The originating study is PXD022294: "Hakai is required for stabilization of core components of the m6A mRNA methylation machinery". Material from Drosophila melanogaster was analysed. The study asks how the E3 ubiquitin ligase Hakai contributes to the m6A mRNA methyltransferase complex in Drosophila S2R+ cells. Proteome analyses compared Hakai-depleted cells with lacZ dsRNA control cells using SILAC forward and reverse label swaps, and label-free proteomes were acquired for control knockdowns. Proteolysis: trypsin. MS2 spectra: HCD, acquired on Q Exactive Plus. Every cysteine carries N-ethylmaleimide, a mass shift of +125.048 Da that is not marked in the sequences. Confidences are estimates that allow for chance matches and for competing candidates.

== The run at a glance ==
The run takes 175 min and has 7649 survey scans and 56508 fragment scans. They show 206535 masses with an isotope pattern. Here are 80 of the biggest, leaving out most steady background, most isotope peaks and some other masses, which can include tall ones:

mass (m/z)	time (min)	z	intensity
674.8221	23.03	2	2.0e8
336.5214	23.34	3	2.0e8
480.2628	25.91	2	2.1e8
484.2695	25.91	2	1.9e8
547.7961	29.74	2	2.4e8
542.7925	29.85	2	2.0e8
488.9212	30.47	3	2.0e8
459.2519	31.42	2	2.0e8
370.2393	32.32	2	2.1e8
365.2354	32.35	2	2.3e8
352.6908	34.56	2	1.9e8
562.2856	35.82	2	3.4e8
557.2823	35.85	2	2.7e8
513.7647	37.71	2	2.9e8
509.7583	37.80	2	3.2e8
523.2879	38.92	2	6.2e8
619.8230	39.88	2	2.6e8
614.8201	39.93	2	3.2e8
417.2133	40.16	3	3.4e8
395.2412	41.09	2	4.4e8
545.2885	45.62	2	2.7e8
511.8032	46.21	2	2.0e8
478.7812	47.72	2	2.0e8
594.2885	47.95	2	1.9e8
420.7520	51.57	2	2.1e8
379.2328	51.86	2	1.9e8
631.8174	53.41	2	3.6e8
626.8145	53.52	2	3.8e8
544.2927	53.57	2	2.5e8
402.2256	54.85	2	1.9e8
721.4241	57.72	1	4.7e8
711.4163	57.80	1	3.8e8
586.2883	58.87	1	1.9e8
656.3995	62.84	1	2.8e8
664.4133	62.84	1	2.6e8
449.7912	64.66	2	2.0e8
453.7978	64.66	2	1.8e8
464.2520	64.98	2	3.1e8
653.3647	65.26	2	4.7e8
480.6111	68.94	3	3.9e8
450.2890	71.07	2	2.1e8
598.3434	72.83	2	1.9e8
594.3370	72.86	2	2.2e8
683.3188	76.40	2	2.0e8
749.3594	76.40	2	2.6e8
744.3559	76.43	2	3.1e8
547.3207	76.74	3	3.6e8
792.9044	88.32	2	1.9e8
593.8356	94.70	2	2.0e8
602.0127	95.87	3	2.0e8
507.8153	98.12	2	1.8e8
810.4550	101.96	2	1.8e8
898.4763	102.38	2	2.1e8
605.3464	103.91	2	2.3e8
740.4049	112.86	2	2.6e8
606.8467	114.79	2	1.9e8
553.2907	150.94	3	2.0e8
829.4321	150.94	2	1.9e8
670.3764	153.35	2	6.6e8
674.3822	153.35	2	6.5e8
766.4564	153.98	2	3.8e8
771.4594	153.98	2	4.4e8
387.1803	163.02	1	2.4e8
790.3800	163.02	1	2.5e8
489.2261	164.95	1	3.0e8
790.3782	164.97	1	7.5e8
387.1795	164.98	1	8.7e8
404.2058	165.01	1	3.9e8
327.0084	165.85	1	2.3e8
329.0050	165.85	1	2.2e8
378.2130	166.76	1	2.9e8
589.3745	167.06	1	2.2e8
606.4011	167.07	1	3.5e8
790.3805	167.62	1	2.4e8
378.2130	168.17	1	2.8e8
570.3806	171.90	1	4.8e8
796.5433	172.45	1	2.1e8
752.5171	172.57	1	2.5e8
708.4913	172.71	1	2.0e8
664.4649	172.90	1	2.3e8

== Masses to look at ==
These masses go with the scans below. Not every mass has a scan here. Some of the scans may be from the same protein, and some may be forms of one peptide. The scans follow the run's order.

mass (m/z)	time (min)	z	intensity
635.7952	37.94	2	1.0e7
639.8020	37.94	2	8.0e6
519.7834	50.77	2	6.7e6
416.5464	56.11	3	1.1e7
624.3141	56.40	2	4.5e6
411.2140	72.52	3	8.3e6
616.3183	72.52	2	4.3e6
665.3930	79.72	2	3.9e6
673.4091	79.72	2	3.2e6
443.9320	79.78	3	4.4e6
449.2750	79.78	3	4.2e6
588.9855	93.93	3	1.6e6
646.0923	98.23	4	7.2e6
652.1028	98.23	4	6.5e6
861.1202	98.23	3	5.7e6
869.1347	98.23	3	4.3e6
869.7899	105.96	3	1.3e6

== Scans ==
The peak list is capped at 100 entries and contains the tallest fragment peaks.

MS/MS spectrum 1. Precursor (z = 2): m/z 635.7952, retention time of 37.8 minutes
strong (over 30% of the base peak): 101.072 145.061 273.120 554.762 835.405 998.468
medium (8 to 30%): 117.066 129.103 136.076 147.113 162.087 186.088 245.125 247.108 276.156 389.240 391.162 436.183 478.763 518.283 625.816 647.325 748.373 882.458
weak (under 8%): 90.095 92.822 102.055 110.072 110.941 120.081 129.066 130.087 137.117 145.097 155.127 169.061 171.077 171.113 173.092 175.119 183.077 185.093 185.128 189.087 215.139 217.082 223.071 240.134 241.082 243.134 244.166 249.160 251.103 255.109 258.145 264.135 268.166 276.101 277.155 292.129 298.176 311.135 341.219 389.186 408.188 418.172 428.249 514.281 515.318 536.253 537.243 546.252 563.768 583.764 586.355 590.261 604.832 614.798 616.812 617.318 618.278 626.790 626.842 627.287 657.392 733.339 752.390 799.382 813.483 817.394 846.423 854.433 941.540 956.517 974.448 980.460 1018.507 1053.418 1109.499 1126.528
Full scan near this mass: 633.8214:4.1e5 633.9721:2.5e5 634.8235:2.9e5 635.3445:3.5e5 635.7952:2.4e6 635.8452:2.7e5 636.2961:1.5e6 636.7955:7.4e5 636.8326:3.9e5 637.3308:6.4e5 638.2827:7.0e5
Matched peaks:
| m/z | ion |
|---|---|
| 101.072 | imm(Q) |
| 102.055 | imm(E) |
| 117.066 | a2 |
| 129.103 | y1-H2O |
| 130.087 | y1-NH3 |
| 136.076 | imm(Y) |
| 145.061 | b2 |
| 147.113 | y1 |
| 171.077 | internal ST-H2O |
| 186.088 | internal GQ |
| 189.087 | internal ST |
| 215.139 | internal EL-CO |
| 243.134 | internal EL |
| 245.125 | a3 |
| 251.103 | internal YS |
| 255.109 | b3-H2O |
| 258.145 | y2-H2O |
| 264.135 | internal QY-CO |
| 273.120 | b3 |
| 276.156 | y2 |
| 292.129 | internal QY |
| 389.240 | y3 |
| 408.188 | a4 |
| 418.172 | b4-H2O |
| 436.183 | b4 |
| 518.283 | y4 |
| 554.762 | y9-H2O++ |
| 563.768 | y9++ |
| 583.764 | y10-NH3++ |
| 626.790 | precursor-H2O++ |
| 627.287 | precursor-NH3++ |
| 647.325 | y5 |
| 748.373 | y6 |
| 817.394 | y7-H2O |
| 835.405 | y7 |
| 980.460 | y8-H2O |
| 998.468 | y8 |
| 1109.499 | y9-NH3 |
| 1126.528 | y9 |
Peptide call: SGQYSTEELEK 99%

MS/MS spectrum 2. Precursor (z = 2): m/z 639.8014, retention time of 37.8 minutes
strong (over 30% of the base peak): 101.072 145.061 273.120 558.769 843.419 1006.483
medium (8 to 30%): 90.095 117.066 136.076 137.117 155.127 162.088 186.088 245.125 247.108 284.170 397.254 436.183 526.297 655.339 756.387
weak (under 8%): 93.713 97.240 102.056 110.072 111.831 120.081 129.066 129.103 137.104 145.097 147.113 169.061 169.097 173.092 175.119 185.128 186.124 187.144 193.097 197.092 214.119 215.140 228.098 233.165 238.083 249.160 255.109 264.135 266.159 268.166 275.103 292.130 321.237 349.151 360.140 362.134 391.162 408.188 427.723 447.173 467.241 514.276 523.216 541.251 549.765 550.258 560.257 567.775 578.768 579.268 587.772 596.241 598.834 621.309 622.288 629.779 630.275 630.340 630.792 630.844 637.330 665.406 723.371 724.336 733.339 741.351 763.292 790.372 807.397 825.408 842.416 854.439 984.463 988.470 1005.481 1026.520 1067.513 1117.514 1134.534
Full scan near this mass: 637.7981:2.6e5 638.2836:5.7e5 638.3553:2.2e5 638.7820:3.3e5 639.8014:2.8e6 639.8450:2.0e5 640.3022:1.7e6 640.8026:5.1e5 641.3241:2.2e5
Relative to scan 1, the neutral mass is about 8.01 Da heavier. Recurring here: that scan's b2, b3 and b4. Moved by the same mass: that scan's y1 to 155.127, y2 to 284.170, y3 to 397.254, y4 to 526.297, y5 to 655.339.
Matched peaks:
| m/z | ion |
|---|---|
| 101.072 | imm(Q) |
| 102.056 | imm(E) |
| 117.066 | a2 |
| 136.076 | imm(Y) |
| 137.117 | y1-H2O |
| 145.061 | b2 |
| 155.127 | y1 |
| 186.088 | internal GQ |
| 245.125 | a3 |
| 255.109 | b3-H2O |
| 264.135 | internal QY-CO |
| 266.159 | y2-H2O |
| 273.120 | b3 |
| 284.170 | y2 |
| 292.130 | internal QY |
| 349.151 | internal GQY |
| 360.140 | internal TEE |
| 397.254 | y3 |
| 408.188 | a4 |
| 436.183 | b4 |
| 447.173 | internal STEE |
| 523.216 | b5 |
| 526.297 | y4 |
| 558.769 | y9-H2O++ |
| 567.775 | y9++ |
| 587.772 | y10-NH3++ |
| 630.792 | precursor-H2O++ |
| 637.330 | y5-H2O |
| 655.339 | y5 |
| 756.387 | y6 |
| 825.408 | y7-H2O |
| 843.419 | y7 |
| 988.470 | y8-H2O |
| 1006.483 | y8 |
| 1117.514 | y9-NH3 |
| 1134.534 | y9 |
Peptide call: SGQYSTEELEK(+8.01) 99%

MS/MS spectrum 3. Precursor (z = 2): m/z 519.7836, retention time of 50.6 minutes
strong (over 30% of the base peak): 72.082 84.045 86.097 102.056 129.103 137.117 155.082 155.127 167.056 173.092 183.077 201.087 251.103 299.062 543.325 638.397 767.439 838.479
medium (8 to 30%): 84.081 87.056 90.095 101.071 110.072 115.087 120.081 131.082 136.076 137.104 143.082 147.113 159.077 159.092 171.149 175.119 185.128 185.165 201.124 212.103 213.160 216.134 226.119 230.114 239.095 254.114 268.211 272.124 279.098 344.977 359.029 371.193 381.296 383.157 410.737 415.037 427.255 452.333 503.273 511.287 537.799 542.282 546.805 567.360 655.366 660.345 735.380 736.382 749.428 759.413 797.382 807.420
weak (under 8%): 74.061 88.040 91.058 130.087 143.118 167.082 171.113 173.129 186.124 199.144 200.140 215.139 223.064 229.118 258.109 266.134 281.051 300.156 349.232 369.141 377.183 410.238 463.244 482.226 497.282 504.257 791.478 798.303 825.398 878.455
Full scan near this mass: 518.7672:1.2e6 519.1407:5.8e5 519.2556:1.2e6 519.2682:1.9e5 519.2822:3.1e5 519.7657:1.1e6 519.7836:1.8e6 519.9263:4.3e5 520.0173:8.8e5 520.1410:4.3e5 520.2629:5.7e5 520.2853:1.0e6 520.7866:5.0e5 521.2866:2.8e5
Matched peaks:
| m/z | ion |
|---|---|
| 84.045 | imm(E-H2O) |
| 86.097 | imm(L/I) |
| 88.040 | imm(D) |
| 102.056 | a1 |
| 137.117 | y1-H2O |
| 155.127 | y1 |
| 173.092 | a2 |
| 183.077 | b2-H2O |
| 201.087 | b2 |
| 254.114 | b3-H2O |
| 258.109 | internal ADA |
| 268.211 | y2 |
| 272.124 | b3 |
| 300.156 | internal DAL |
| 371.193 | internal ADAL |
| 381.296 | y3 |
| 383.157 | b4-H2O |
| 410.737 | y8-H2O++ |
| 452.333 | y4 |
| 567.360 | y5 |
| 638.397 | y6 |
| 749.428 | y7-H2O |
| 767.439 | y7 |
| 838.479 | y8 |
Peptide call: EAAEADALIK(+8.01) 99%

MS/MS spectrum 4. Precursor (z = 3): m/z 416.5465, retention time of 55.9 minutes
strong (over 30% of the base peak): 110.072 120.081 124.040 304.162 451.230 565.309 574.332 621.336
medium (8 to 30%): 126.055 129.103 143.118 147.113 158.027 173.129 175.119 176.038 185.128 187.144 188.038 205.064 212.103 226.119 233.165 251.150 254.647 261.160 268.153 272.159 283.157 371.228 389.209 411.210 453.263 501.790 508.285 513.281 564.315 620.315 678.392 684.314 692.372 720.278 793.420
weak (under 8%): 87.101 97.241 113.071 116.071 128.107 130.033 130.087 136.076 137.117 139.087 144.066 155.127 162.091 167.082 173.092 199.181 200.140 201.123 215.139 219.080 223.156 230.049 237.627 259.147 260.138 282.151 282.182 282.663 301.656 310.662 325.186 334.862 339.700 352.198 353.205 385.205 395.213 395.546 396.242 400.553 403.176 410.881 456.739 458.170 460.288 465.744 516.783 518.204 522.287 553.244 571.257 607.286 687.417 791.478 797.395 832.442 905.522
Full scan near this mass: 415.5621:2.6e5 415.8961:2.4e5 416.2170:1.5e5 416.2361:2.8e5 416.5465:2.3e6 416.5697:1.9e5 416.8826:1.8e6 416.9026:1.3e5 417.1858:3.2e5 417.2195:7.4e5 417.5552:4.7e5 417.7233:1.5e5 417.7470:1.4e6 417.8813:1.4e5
Matched peaks:
| m/z | ion |
|---|---|
| 110.072 | imm(H) |
| 120.081 | imm(F) |
| 175.119 | y1 |
| 205.064 | b2 |
| 226.119 | y3++ |
| 282.663 | y4++ |
| 304.162 | y2 |
| 352.198 | internal LHT |
| 395.213 | precursor-CH4SO+++ |
| 395.546 | precursor-CH4SO+++ isotope |
| 451.230 | y3 |
| 456.739 | y8-H2O++ |
| 465.744 | y8++ |
| 513.281 | y9-H2O++ |
| 522.287 | y9++ |
| 564.315 | y4 |
| 620.315 | b7-CH4SO |
| 621.336 | y5 |
| 684.314 | b7 |
| 692.372 | y6 |
| 793.420 | y7 |
| 797.395 | b8 |
Peptide call: GM(+15.99)LHTAGLFER 99%

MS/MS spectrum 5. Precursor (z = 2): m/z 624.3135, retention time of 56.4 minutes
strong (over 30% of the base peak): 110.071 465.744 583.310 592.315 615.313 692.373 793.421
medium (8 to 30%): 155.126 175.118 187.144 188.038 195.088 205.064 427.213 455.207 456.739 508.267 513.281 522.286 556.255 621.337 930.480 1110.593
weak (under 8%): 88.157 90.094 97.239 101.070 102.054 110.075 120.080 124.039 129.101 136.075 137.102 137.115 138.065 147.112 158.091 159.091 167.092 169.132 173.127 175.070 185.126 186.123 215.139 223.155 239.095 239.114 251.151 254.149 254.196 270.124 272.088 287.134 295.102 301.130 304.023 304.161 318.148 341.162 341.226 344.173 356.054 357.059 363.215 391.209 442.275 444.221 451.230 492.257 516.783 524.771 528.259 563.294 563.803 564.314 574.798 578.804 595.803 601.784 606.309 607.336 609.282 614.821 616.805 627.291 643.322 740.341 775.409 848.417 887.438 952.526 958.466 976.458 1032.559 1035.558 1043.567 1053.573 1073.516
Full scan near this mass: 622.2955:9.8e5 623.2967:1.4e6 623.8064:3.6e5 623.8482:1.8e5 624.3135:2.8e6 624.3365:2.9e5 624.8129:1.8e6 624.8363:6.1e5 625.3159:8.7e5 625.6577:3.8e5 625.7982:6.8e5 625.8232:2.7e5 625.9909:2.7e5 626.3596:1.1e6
The same neutral mass as scan 4, in a different charge state and at about the same time. Shared peaks include scan 4's y2, y3, y4, y5, y6, y7, y8++ and y9++.
Matched peaks:
| m/z | ion |
|---|---|
| 102.054 | imm(E) |
| 110.071 | imm(H) |
| 120.080 | imm(F) |
| 158.091 | y1-NH3 |
| 175.118 | y1 |
| 205.064 | b2 |
| 223.155 | internal LH-CO |
| 239.114 | internal HT |
| 251.151 | internal LH |
| 254.149 | b3-CH4SO |
| 287.134 | y2-NH3 |
| 304.161 | y2 |
| 318.148 | b3 |
| 391.209 | b4-CH4SO |
| 427.213 | a4 |
| 451.230 | y3 |
| 455.207 | b4 |
| 456.739 | y8-H2O++ |
| 465.744 | y8++ |
| 492.257 | b5-CH4SO |
| 513.281 | y9-H2O++ |
| 522.286 | y9++ |
| 528.259 | a5 |
| 556.255 | b5 |
| 563.294 | b6-CH4SO |
| 563.803 | y10-CH4SO++ |
| 564.314 | y4 |
| 592.315 | precursor-CH4SO++ |
| 595.803 | y10++ |
| 609.282 | b6-H2O |
| 615.313 | precursor-H2O++ |
| 621.337 | y5 |
| 627.291 | b6 |
| 692.373 | y6 |
| 775.409 | y7-H2O |
| 793.421 | y7 |
| 930.480 | y8 |
| 1043.567 | y9 |
| 1073.516 | b10 |
Peptide call: GM(+15.99)LHTAGLFER 99%

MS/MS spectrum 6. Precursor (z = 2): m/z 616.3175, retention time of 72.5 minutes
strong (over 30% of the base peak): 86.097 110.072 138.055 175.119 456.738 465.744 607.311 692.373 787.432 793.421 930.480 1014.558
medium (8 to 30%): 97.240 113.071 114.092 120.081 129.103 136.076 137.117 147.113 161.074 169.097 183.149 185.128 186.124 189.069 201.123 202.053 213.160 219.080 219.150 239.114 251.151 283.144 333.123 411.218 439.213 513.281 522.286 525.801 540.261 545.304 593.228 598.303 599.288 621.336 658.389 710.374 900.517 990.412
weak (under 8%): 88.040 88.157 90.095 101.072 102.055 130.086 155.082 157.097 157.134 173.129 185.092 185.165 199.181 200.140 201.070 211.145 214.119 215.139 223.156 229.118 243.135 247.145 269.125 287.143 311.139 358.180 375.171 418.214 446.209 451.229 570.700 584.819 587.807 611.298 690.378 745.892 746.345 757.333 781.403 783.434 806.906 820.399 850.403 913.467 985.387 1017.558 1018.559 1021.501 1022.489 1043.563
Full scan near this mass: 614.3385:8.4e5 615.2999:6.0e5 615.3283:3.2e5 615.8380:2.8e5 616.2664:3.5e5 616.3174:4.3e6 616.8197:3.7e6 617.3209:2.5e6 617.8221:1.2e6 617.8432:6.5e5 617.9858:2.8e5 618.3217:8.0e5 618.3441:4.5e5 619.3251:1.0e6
Relative to scan 5, this peptide measures about 15.99 Da lighter. Recurring here: that scan's y3, y5, y6, y7, y8, y8++, y9 and y9++. Moved by the same mass, divided by the ion's charge: scan 5's b2 to 189.069, b4 to 439.213, b5 to 540.261, b6 to 611.298, y10++ to 587.807.
Matched peaks:
| m/z | ion |
|---|---|
| 86.097 | imm(L/I) |
| 102.055 | imm(E) |
| 110.072 | imm(H) |
| 120.081 | imm(F) |
| 161.074 | a2 |
| 175.119 | y1 |
| 189.069 | b2 |
| 223.156 | internal LH-CO |
| 239.114 | internal HT |
| 251.151 | internal LH |
| 411.218 | a4 |
| 439.213 | b4 |
| 451.229 | y3 |
| 456.738 | y8-H2O++ |
| 465.744 | y8++ |
| 513.281 | y9-H2O++ |
| 522.286 | y9++ |
| 540.261 | b5 |
| 587.807 | y10++ |
| 607.311 | precursor-H2O++ |
| 611.298 | b6 |
| 621.336 | y5 |
| 692.373 | y6 |
| 781.403 | b8 |
| 793.421 | y7 |
| 930.480 | y8 |
| 1043.563 | y9 |
Peptide call: GMLHTAGLFER 99%
Probable co-eluting peptide: AM(+15.99)NLEIEQLR [z=2] - b2 219.080, b3 333.123, b4 446.209, y4 545.304, y5 658.389, y6 787.432, y7 900.517, y8 1014.558

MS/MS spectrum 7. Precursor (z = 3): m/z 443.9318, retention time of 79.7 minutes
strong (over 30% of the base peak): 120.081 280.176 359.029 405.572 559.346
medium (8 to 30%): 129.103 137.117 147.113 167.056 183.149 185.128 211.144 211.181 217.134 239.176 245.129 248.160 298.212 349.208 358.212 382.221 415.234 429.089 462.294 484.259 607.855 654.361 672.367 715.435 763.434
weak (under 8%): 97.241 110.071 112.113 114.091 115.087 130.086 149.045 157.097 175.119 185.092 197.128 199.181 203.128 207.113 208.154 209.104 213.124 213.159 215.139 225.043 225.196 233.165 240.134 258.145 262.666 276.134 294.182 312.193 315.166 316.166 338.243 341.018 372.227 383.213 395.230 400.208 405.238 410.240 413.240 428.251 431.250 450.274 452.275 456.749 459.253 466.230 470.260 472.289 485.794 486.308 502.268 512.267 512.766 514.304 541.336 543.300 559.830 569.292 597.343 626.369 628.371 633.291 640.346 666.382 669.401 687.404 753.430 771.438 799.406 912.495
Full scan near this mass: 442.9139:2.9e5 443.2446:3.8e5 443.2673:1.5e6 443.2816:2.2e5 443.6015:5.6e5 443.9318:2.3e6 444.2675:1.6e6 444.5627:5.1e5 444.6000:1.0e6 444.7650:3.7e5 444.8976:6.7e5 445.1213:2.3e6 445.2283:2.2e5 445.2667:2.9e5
Matched peaks:
| m/z | ion |
|---|---|
| 120.081 | imm(F) |
| 129.103 | y1-H2O |
| 130.086 | y1-NH3 |
| 147.113 | y1 |
| 240.134 | b2-H2O |
| 248.160 | y2 |
| 258.145 | b2 |
| 280.176 | y5++ |
| 294.182 | internal PIT-H2O |
| 312.193 | internal PIT |
| 349.208 | y3 |
| 358.212 | internal PFL |
| 413.240 | internal PITT |
| 415.234 | internal PFLG |
| 462.294 | y4 |
| 484.259 | b4-H2O |
| 486.308 | internal KPFL |
| 502.268 | b4 |
| 514.304 | internal PFLGV |
| 541.336 | y5-H2O |
| 559.346 | y5 |
| 597.343 | b5-H2O |
| 654.361 | b6-H2O |
| 672.367 | b6 |
| 715.435 | y7 |
| 753.430 | b7-H2O |
| 771.438 | b7 |
Peptide call: EKPFLGVPITTK 99%

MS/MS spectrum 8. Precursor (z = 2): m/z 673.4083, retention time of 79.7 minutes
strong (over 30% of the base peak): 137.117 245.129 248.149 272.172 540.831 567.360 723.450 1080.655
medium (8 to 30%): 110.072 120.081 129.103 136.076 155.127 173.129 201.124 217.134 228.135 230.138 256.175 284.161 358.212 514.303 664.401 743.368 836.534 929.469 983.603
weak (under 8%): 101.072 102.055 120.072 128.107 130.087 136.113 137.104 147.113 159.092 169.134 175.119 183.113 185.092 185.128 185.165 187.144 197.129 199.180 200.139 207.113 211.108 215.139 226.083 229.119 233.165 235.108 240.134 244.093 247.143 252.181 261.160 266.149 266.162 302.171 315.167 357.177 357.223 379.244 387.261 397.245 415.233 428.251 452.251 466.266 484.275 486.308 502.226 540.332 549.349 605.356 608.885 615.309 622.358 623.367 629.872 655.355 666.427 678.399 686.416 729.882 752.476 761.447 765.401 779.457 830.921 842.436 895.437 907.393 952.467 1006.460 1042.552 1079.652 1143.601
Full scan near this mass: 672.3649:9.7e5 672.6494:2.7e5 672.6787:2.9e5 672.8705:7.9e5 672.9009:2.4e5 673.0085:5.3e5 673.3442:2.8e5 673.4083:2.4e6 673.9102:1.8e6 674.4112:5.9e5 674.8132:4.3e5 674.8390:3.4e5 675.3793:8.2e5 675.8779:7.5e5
Matched peaks:
| m/z | ion |
|---|---|
| 102.055 | a1 |
| 120.081 | imm(F) |
| 137.117 | y1-H2O |
| 155.127 | y1 |
| 169.134 | internal VP-CO |
| 187.144 | internal IT-CO |
| 197.129 | internal VP |
| 215.139 | internal IT |
| 217.134 | internal PF-CO |
| 233.165 | internal FL-CO |
| 245.129 | internal PF |
| 248.149 | b2-H2O |
| 256.175 | y2 |
| 261.160 | internal FL |
| 266.162 | b2 |
| 357.223 | y3 |
| 358.212 | internal PFL |
| 415.233 | internal PFLG |
| 514.303 | internal PFLGV |
| 540.831 | y10++ |
| 549.349 | y5-H2O |
| 567.360 | y5 |
| 605.356 | b5-H2O |
| 608.885 | y11++ |
| 623.367 | b5 |
| 664.401 | precursor-H2O++ |
| 666.427 | y6 |
| 723.450 | y7 |
| 761.447 | b7-H2O |
| 779.457 | b7 |
| 836.534 | y8 |
| 983.603 | y9 |
| 1080.655 | y10 |
Peptide call: EK(+8.01)PFLGVPITTK(+8.01) 99%

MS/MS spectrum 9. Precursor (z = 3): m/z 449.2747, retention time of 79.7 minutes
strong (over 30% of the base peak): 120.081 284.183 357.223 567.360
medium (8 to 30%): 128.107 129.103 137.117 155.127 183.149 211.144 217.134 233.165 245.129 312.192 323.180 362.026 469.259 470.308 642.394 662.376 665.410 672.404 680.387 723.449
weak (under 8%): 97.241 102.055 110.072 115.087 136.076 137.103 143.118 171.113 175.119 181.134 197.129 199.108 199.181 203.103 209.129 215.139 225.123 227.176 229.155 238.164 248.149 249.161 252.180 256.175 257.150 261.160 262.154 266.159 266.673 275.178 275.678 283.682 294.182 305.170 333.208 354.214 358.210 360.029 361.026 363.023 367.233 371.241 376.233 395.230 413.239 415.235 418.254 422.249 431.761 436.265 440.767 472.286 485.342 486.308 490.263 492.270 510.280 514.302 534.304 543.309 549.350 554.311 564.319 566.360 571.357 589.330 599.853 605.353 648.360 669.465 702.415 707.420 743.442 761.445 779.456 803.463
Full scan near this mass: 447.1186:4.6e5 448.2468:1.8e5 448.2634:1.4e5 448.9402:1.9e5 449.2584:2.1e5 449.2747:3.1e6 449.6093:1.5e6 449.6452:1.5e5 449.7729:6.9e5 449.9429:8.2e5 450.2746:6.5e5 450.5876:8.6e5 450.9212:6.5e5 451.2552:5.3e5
Same neutral mass as scan 8, at another charge and at about the same time. Recurring here: that scan's b2, b7, y1, y2, y3, y5 and y7.
Matched peaks:
| m/z | ion |
|---|---|
| 102.055 | a1 |
| 120.081 | imm(F) |
| 137.117 | y1-H2O |
| 143.118 | internal LG-CO |
| 155.127 | y1 |
| 171.113 | internal LG |
| 183.149 | internal PI-CO |
| 197.129 | internal VP |
| 203.103 | internal TT |
| 211.144 | internal PI |
| 215.139 | internal IT |
| 217.134 | internal PF-CO |
| 233.165 | internal FL-CO |
| 238.164 | a2 |
| 245.129 | internal PF |
| 248.149 | b2-H2O |
| 256.175 | y2 |
| 261.160 | internal FL |
| 266.159 | b2 |
| 275.178 | y5-H2O++ |
| 284.183 | y5++ |
| 294.182 | internal PIT-H2O |
| 312.192 | internal PIT |
| 357.223 | y3 |
| 358.210 | internal PFL |
| 367.233 | internal LGVP |
| 413.239 | internal PITT |
| 415.235 | internal PFLG |
| 470.308 | y4 |
| 492.270 | b4-H2O |
| 510.280 | b4 |
| 514.302 | internal PFLGV |
| 549.350 | y5-H2O |
| 567.360 | y5 |
| 605.353 | b5-H2O |
| 662.376 | b6-H2O |
| 680.387 | b6 |
| 723.449 | y7 |
| 761.445 | b7-H2O |
| 779.456 | b7 |
Peptide call: EK(+8.01)PFLGVPITTK(+8.01) 99%

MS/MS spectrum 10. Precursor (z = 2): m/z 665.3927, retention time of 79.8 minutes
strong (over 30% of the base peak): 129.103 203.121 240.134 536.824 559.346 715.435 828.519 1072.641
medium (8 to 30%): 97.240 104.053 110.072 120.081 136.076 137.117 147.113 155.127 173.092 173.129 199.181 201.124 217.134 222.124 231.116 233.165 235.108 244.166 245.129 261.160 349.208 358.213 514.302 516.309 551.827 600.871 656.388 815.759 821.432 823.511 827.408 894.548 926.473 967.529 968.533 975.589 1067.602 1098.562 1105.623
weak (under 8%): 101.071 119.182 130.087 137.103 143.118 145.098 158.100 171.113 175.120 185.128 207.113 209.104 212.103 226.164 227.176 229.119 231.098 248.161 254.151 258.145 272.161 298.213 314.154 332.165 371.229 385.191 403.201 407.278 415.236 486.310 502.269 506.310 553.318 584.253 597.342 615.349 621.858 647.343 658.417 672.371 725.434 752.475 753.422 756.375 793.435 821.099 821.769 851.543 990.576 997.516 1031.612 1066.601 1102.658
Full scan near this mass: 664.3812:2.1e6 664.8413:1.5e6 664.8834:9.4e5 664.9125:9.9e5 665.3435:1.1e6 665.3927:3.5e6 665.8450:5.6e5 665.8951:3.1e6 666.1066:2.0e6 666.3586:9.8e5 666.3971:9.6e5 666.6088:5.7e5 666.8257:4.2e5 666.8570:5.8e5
Same neutral mass as scan 7, at another charge and at about the same time. The peaks in common include that scan's b2, b4, b6, y1, y2, y3, y5 and y7.
Matched peaks:
| m/z | ion |
|---|---|
| 120.081 | imm(F) |
| 129.103 | y1-H2O |
| 130.087 | y1-NH3 |
| 147.113 | y1 |
| 240.134 | b2-H2O |
| 248.161 | y2 |
| 254.151 | internal GVP |
| 258.145 | b2 |
| 349.208 | y3 |
| 358.213 | internal PFL |
| 415.236 | internal PFLG |
| 486.310 | internal KPFL |
| 502.269 | b4 |
| 514.302 | internal PFLGV |
| 536.824 | y10++ |
| 559.346 | y5 |
| 597.342 | b5-H2O |
| 600.871 | y11++ |
| 615.349 | b5 |
| 656.388 | precursor-H2O++ |
| 658.417 | y6 |
| 672.371 | b6 |
| 715.435 | y7 |
| 828.519 | y8 |
| 975.589 | y9 |
| 1072.641 | y10 |
Peptide call: EKPFLGVPITTK 99%

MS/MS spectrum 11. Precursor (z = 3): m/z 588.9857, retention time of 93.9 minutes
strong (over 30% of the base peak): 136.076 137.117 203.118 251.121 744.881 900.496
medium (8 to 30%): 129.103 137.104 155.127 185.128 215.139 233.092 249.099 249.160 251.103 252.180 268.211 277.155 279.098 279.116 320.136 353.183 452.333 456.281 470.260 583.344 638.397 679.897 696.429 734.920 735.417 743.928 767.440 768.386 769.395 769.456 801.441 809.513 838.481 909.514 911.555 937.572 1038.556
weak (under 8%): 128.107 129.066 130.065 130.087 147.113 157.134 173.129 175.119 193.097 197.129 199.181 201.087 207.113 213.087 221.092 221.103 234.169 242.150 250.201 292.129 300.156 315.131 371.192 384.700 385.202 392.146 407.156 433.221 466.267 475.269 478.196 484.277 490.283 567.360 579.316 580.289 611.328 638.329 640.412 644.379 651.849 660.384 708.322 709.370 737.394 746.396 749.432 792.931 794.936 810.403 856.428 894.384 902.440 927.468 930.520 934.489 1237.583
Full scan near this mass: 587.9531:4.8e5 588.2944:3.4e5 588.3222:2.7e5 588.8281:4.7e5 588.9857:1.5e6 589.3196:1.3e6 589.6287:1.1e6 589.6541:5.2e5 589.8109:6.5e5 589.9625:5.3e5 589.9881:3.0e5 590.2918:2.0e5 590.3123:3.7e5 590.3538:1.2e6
Against scan 3, the neutral mass is about 726.38 Da heavier. Recurring here: scan 3's y1, y2, y4, y5, y6, y7 and y8. Shifted by that mass: that scan's b2 to 927.468 (b8 here).
Matched peaks:
| m/z | ion |
|---|---|
| 136.076 | imm(Y) |
| 137.117 | y1-H2O |
| 155.127 | y1 |
| 250.201 | y2-H2O |
| 251.103 | a2 |
| 268.211 | y2 |
| 279.098 | b2 |
| 300.156 | internal DAL |
| 315.131 | internal DQA |
| 371.192 | internal ADAL |
| 407.156 | b3 |
| 452.333 | y4 |
| 478.196 | b4 |
| 567.360 | y5 |
| 638.397 | y6 |
| 644.379 | y12++ |
| 679.897 | y13++ |
| 709.370 | b6-H2O |
| 734.920 | y14-H2O++ |
| 735.417 | y14-NH3++ |
| 743.928 | y14++ |
| 749.432 | y7-H2O |
| 767.440 | y7 |
| 792.931 | y15-NH3++ |
| 801.441 | y15++ |
| 838.481 | y8 |
| 856.428 | b7 |
| 909.514 | y9 |
| 927.468 | b8 |
| 1038.556 | y10 |
Peptide call: YDQALK(+8.01)EAAEADALIK(+8.01) 99%

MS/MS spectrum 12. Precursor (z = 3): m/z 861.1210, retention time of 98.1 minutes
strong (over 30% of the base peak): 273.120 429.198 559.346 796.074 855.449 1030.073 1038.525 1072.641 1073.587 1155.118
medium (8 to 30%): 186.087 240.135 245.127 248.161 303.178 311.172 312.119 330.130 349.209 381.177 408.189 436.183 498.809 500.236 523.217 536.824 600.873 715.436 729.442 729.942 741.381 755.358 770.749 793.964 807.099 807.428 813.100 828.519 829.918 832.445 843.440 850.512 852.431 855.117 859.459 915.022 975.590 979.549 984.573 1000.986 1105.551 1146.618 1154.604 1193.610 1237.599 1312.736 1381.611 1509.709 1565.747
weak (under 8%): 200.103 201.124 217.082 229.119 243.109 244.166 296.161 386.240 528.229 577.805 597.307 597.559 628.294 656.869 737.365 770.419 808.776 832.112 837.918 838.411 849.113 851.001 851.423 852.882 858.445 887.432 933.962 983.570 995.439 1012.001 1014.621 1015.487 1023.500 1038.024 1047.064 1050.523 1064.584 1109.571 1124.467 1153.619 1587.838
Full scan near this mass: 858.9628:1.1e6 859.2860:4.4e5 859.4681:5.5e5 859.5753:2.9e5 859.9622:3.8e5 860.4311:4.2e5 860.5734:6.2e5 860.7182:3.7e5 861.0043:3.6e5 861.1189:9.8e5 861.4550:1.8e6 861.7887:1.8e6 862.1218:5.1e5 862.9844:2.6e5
Against scan 7, the neutral mass is about 1251.57 Da heavier. The peaks in common include that scan's y2, y3, y5 and y7. Moved by the same mass: scan 7's b2 to 1509.709 (b13 here).
Matched peaks:
| m/z | ion |
|---|---|
| 186.087 | internal GQ |
| 245.127 | a3 |
| 248.161 | y2 |
| 273.120 | b3 |
| 349.209 | y3 |
| 386.240 | internal KEK |
| 408.189 | a4 |
| 436.183 | b4 |
| 523.217 | b5 |
| 536.824 | y10++ |
| 559.346 | y5 |
| 600.873 | y11++ |
| 715.436 | y7 |
| 729.442 | y13++ |
| 729.942 | y13++ isotope |
| 755.358 | b13++ |
| 770.419 | y20+++ |
| 770.749 | y20+++ isotope |
| 793.964 | y14++ |
| 813.100 | y21+++ |
| 828.519 | y8 |
| 832.112 | y22+++ |
| 832.445 | y22+++ isotope |
| 850.512 | y15++ |
| 855.117 | precursor-H2O+++ |
| 855.449 | precursor-NH3+++ |
| 915.022 | y16++ |
| 933.962 | b16++ |
| 975.590 | y9 |
| 979.549 | y17++ |
| 995.439 | b9 |
| 1012.001 | b18++ |
| 1030.073 | y18++ |
| 1064.584 | y19-H2O++ |
| 1072.641 | y10 |
| 1073.587 | y19++ |
| 1124.467 | b10 |
| 1155.118 | y20++ |
| 1381.611 | b12 |
| 1509.709 | b13 |
Peptide call: SGQYSTEELEKEKPFLGVPITTK 99%

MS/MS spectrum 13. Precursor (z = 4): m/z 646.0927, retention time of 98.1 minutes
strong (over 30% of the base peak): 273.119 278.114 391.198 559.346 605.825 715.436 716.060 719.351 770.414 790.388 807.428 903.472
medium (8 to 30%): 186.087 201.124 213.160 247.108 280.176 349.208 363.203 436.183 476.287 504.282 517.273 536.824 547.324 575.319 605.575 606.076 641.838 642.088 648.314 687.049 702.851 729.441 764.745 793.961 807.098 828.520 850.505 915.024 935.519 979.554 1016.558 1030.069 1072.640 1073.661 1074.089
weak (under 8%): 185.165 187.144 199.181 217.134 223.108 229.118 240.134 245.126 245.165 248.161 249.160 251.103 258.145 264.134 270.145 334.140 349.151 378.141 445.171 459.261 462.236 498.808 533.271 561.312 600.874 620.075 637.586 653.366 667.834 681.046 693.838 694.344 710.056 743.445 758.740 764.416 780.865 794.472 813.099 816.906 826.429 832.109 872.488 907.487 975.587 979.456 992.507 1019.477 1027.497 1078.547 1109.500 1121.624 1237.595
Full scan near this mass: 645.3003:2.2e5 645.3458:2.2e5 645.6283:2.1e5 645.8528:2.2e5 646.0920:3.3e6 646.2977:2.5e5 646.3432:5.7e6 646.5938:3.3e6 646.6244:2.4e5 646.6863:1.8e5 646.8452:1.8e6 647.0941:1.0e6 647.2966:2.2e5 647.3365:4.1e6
Same neutral mass as scan 12, at another charge and at about the same time. The peaks in common include that scan's y14++, y15++, y16++, y17++, y18++, y20+++, y21+++ and y22+++.
Matched peaks:
| m/z | ion |
|---|---|
| 245.126 | a3 |
| 248.161 | y2 |
| 273.119 | b3 |
| 280.176 | y5++ |
| 349.151 | internal GQY |
| 349.208 | y3 |
| 436.183 | b4 |
| 536.824 | y10++ |
| 559.346 | y5 |
| 600.874 | y11++ |
| 641.838 | precursor-NH3++++ |
| 642.088 | precursor-NH3++++ isotope |
| 653.366 | y17+++ |
| 687.049 | y18+++ |
| 715.436 | y7 |
| 716.060 | y19+++ |
| 729.441 | y13++ |
| 770.414 | y20+++ |
| 793.961 | y14++ |
| 813.099 | y21+++ |
| 828.520 | y8 |
| 832.109 | y22+++ |
| 850.505 | y15++ |
| 915.024 | y16++ |
| 975.587 | y9 |
| 979.554 | y17++ |
| 1030.069 | y18++ |
| 1072.640 | y10 |
Peptide call: SGQYSTEELEKEKPFLGVPITTK 99%

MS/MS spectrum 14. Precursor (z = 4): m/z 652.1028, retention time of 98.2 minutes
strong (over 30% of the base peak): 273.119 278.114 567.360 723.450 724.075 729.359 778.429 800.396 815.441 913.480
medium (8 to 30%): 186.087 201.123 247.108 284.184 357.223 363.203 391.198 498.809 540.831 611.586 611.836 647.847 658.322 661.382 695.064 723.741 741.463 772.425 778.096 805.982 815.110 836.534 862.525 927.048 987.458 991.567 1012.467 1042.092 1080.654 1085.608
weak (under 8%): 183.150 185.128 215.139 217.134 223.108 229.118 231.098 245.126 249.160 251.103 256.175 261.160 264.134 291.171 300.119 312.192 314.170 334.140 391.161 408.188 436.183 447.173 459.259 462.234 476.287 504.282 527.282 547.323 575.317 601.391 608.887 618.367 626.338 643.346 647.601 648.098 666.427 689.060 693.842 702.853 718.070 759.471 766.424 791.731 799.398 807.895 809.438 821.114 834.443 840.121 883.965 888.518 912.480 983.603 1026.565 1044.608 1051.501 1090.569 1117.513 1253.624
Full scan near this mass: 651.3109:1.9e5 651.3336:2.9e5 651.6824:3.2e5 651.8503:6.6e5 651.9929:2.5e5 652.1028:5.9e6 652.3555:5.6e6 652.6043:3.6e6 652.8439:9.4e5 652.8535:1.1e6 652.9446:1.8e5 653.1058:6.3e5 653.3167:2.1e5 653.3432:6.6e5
Against scan 13, this peptide measures about 24.04 Da heavier. The peaks in common include scan 13's b3 and b4. Moved by the same mass, divided by the ion's charge: that scan's y13++ to 741.463, y14++ to 805.982, y15++ to 862.525, y16++ to 927.048, y17++ to 991.567.
Matched peaks:
| m/z | ion |
|---|---|
| 186.087 | internal GQ |
| 215.139 | internal IT |
| 223.108 | internal YS-CO |
| 231.098 | internal TE |
| 245.126 | a3 |
| 251.103 | internal YS |
| 256.175 | y2 |
| 261.160 | internal FL |
| 273.119 | b3 |
| 284.184 | y5++ |
| 312.192 | internal PIT |
| 357.223 | y3 |
| 408.188 | a4 |
| 436.183 | b4 |
| 447.173 | internal STEE |
| 540.831 | y10++ |
| 567.360 | y5 |
| 608.887 | y11++ |
| 618.367 | y16+++ |
| 647.601 | precursor-H2O++++ |
| 647.847 | precursor-NH3++++ |
| 648.098 | precursor-NH3++++ isotope |
| 661.382 | y17+++ |
| 666.427 | y6 |
| 695.064 | y18+++ |
| 723.450 | y7 |
| 724.075 | y19+++ |
| 741.463 | y13++ |
| 778.429 | y20+++ |
| 805.982 | y14++ |
| 821.114 | y21+++ |
| 836.534 | y8 |
| 840.121 | y22+++ |
| 862.525 | y15++ |
| 927.048 | y16++ |
| 983.603 | y9 |
| 991.567 | y17++ |
| 1042.092 | y18++ |
| 1080.654 | y10 |
| 1085.608 | y19++ |
Peptide call: SGQYSTEELEK(+8.01)EK(+8.01)PFLGVPITTK(+8.01) 99%

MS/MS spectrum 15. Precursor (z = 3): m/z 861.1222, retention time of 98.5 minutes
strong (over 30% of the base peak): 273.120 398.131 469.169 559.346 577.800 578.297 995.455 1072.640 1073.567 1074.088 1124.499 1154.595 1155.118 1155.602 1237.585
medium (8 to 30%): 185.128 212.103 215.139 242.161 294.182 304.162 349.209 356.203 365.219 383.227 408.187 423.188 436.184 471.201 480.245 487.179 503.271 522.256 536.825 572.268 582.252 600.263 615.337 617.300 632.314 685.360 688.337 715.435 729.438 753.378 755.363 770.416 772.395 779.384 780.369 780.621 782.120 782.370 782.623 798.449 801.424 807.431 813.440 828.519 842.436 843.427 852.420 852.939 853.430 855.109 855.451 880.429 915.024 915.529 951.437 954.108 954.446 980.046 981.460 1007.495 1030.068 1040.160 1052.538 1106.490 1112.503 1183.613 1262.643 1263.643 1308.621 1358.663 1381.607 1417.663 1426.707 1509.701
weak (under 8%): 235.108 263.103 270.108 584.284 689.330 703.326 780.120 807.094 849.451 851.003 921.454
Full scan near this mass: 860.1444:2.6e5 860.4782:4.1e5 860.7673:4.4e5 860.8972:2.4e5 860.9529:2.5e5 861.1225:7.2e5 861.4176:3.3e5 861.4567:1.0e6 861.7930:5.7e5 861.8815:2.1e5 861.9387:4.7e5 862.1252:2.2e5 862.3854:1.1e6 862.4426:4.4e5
Same neutral mass as scan 13, in a different charge state and at about the same time. The peaks in common include that scan's y7, y8, y10, y10++, y13++, y16++, y18++ and y20+++.
Matched peaks:
| m/z | ion |
|---|---|
| 273.120 | b3 |
| 349.209 | y3 |
| 408.187 | a4 |
| 436.184 | b4 |
| 536.825 | y10++ |
| 559.346 | y5 |
| 715.435 | y7 |
| 729.438 | y13++ |
| 755.363 | b13++ |
| 770.416 | y20+++ |
| 828.519 | y8 |
| 855.109 | precursor-H2O+++ |
| 855.451 | precursor-NH3+++ |
| 915.024 | y16++ |
| 915.529 | y16++ isotope |
| 1030.068 | y18++ |
| 1072.640 | y10 |
| 1155.118 | y20++ |
| 1381.607 | b12 |
| 1509.701 | b13 |
Peptide call: SGQYSTEELEKEKPFLGVPITTK 99%

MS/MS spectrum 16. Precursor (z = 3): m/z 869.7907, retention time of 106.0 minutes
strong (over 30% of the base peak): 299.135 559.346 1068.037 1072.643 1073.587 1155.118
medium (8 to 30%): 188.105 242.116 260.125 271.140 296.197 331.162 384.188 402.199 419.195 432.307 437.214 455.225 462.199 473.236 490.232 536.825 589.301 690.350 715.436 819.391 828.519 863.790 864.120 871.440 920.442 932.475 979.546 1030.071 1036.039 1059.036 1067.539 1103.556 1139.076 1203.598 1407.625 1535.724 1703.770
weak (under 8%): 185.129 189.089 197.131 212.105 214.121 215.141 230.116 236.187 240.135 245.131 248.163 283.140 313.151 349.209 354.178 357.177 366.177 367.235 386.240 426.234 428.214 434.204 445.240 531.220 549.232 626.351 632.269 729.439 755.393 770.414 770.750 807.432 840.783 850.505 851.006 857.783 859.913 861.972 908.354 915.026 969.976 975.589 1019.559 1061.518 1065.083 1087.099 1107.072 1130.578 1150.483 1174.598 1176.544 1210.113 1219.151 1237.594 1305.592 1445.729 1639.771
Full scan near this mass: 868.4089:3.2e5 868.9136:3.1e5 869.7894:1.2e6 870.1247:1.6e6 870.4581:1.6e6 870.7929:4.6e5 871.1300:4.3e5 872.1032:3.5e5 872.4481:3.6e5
Relative to scan 15, this peptide measures about 26.01 Da heavier. Shared peaks include that scan's y8, y10, y10++, y13++, y16++, y18++, y20++ and y20+++. Moved by the same mass: scan 15's b4 to 462.199, b12 to 1407.625, b13 to 1535.724.
Matched peaks:
| m/z | ion |
|---|---|
| 248.163 | y2 |
| 271.140 | a3 |
| 299.135 | b3 |
| 349.209 | y3 |
| 367.235 | internal LGVP |
| 386.240 | internal KEK |
| 434.204 | a4 |
| 462.199 | b4 |
| 531.220 | b5-H2O |
| 536.825 | y10++ |
| 549.232 | b5 |
| 559.346 | y5 |
| 632.269 | b6-H2O |
| 715.436 | y7 |
| 729.439 | y13++ |
| 770.414 | y20+++ |
| 770.750 | y20+++ isotope |
| 828.519 | y8 |
| 850.505 | y15++ |
| 851.006 | y15++ isotope |
| 863.790 | precursor-H2O+++ |
| 864.120 | precursor-NH3+++ |
| 915.026 | y16++ |
| 975.589 | y9 |
| 979.546 | y17++ |
| 1030.071 | y18++ |
| 1065.083 | y19-NH3++ |
| 1072.643 | y10 |
| 1073.587 | y19++ |
| 1150.483 | b10 |
| 1155.118 | y20++ |
| 1219.151 | y21++ |
| 1407.625 | b12 |
| 1535.724 | b13 |
Peptide call: (+26.02)-SGQYSTEELEKEKPFLGVPITTK 85%; else something else 15%

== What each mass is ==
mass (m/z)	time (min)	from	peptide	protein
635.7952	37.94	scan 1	SGQYSTEELEK	LD05247p (Q7K2E1)
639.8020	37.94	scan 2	SGQYSTEELEK(+8.01)	LD05247p (Q7K2E1)
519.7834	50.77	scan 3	EAAEADALIK(+8.01)	LD05247p (Q7K2E1)
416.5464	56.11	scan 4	GM(+15.99)LHTAGLFER	LD05247p (Q7K2E1)
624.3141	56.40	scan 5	GM(+15.99)LHTAGLFER	LD05247p (Q7K2E1)
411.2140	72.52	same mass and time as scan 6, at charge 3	GMLHTAGLFER	LD05247p (Q7K2E1)
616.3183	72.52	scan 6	GMLHTAGLFER	LD05247p (Q7K2E1)
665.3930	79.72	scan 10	EKPFLGVPITTK	LD05247p (Q7K2E1)
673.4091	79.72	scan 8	EK(+8.01)PFLGVPITTK(+8.01)	LD05247p (Q7K2E1)
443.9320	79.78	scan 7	EKPFLGVPITTK	LD05247p (Q7K2E1)
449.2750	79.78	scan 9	EK(+8.01)PFLGVPITTK(+8.01)	LD05247p (Q7K2E1)
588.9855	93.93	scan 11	YDQALK(+8.01)EAAEADALIK(+8.01)	LD05247p (Q7K2E1)
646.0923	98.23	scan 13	SGQYSTEELEKEKPFLGVPITTK	LD05247p (Q7K2E1)
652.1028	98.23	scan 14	SGQYSTEELEK(+8.01)EK(+8.01)PFLGVPITTK(+8.01)	LD05247p (Q7K2E1)
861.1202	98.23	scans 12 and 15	SGQYSTEELEKEKPFLGVPITTK	LD05247p (Q7K2E1)
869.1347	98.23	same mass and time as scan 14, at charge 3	SGQYSTEELEK(+8.01)EK(+8.01)PFLGVPITTK(+8.01)	LD05247p (Q7K2E1)
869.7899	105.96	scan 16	(+26.02)-SGQYSTEELEKEKPFLGVPITTK	LD05247p (Q7K2E1)

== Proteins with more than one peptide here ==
- Scans 1, 2, 3, 4, 5, 6, 7, 8, 9, 10, 11, 12, 13, 14, 15 and 16: 6 peptides of LD05247p (Dmel\CG8839, Q7K2E1). These scans cover residues 90-128 and 135-145 of its 529 residues.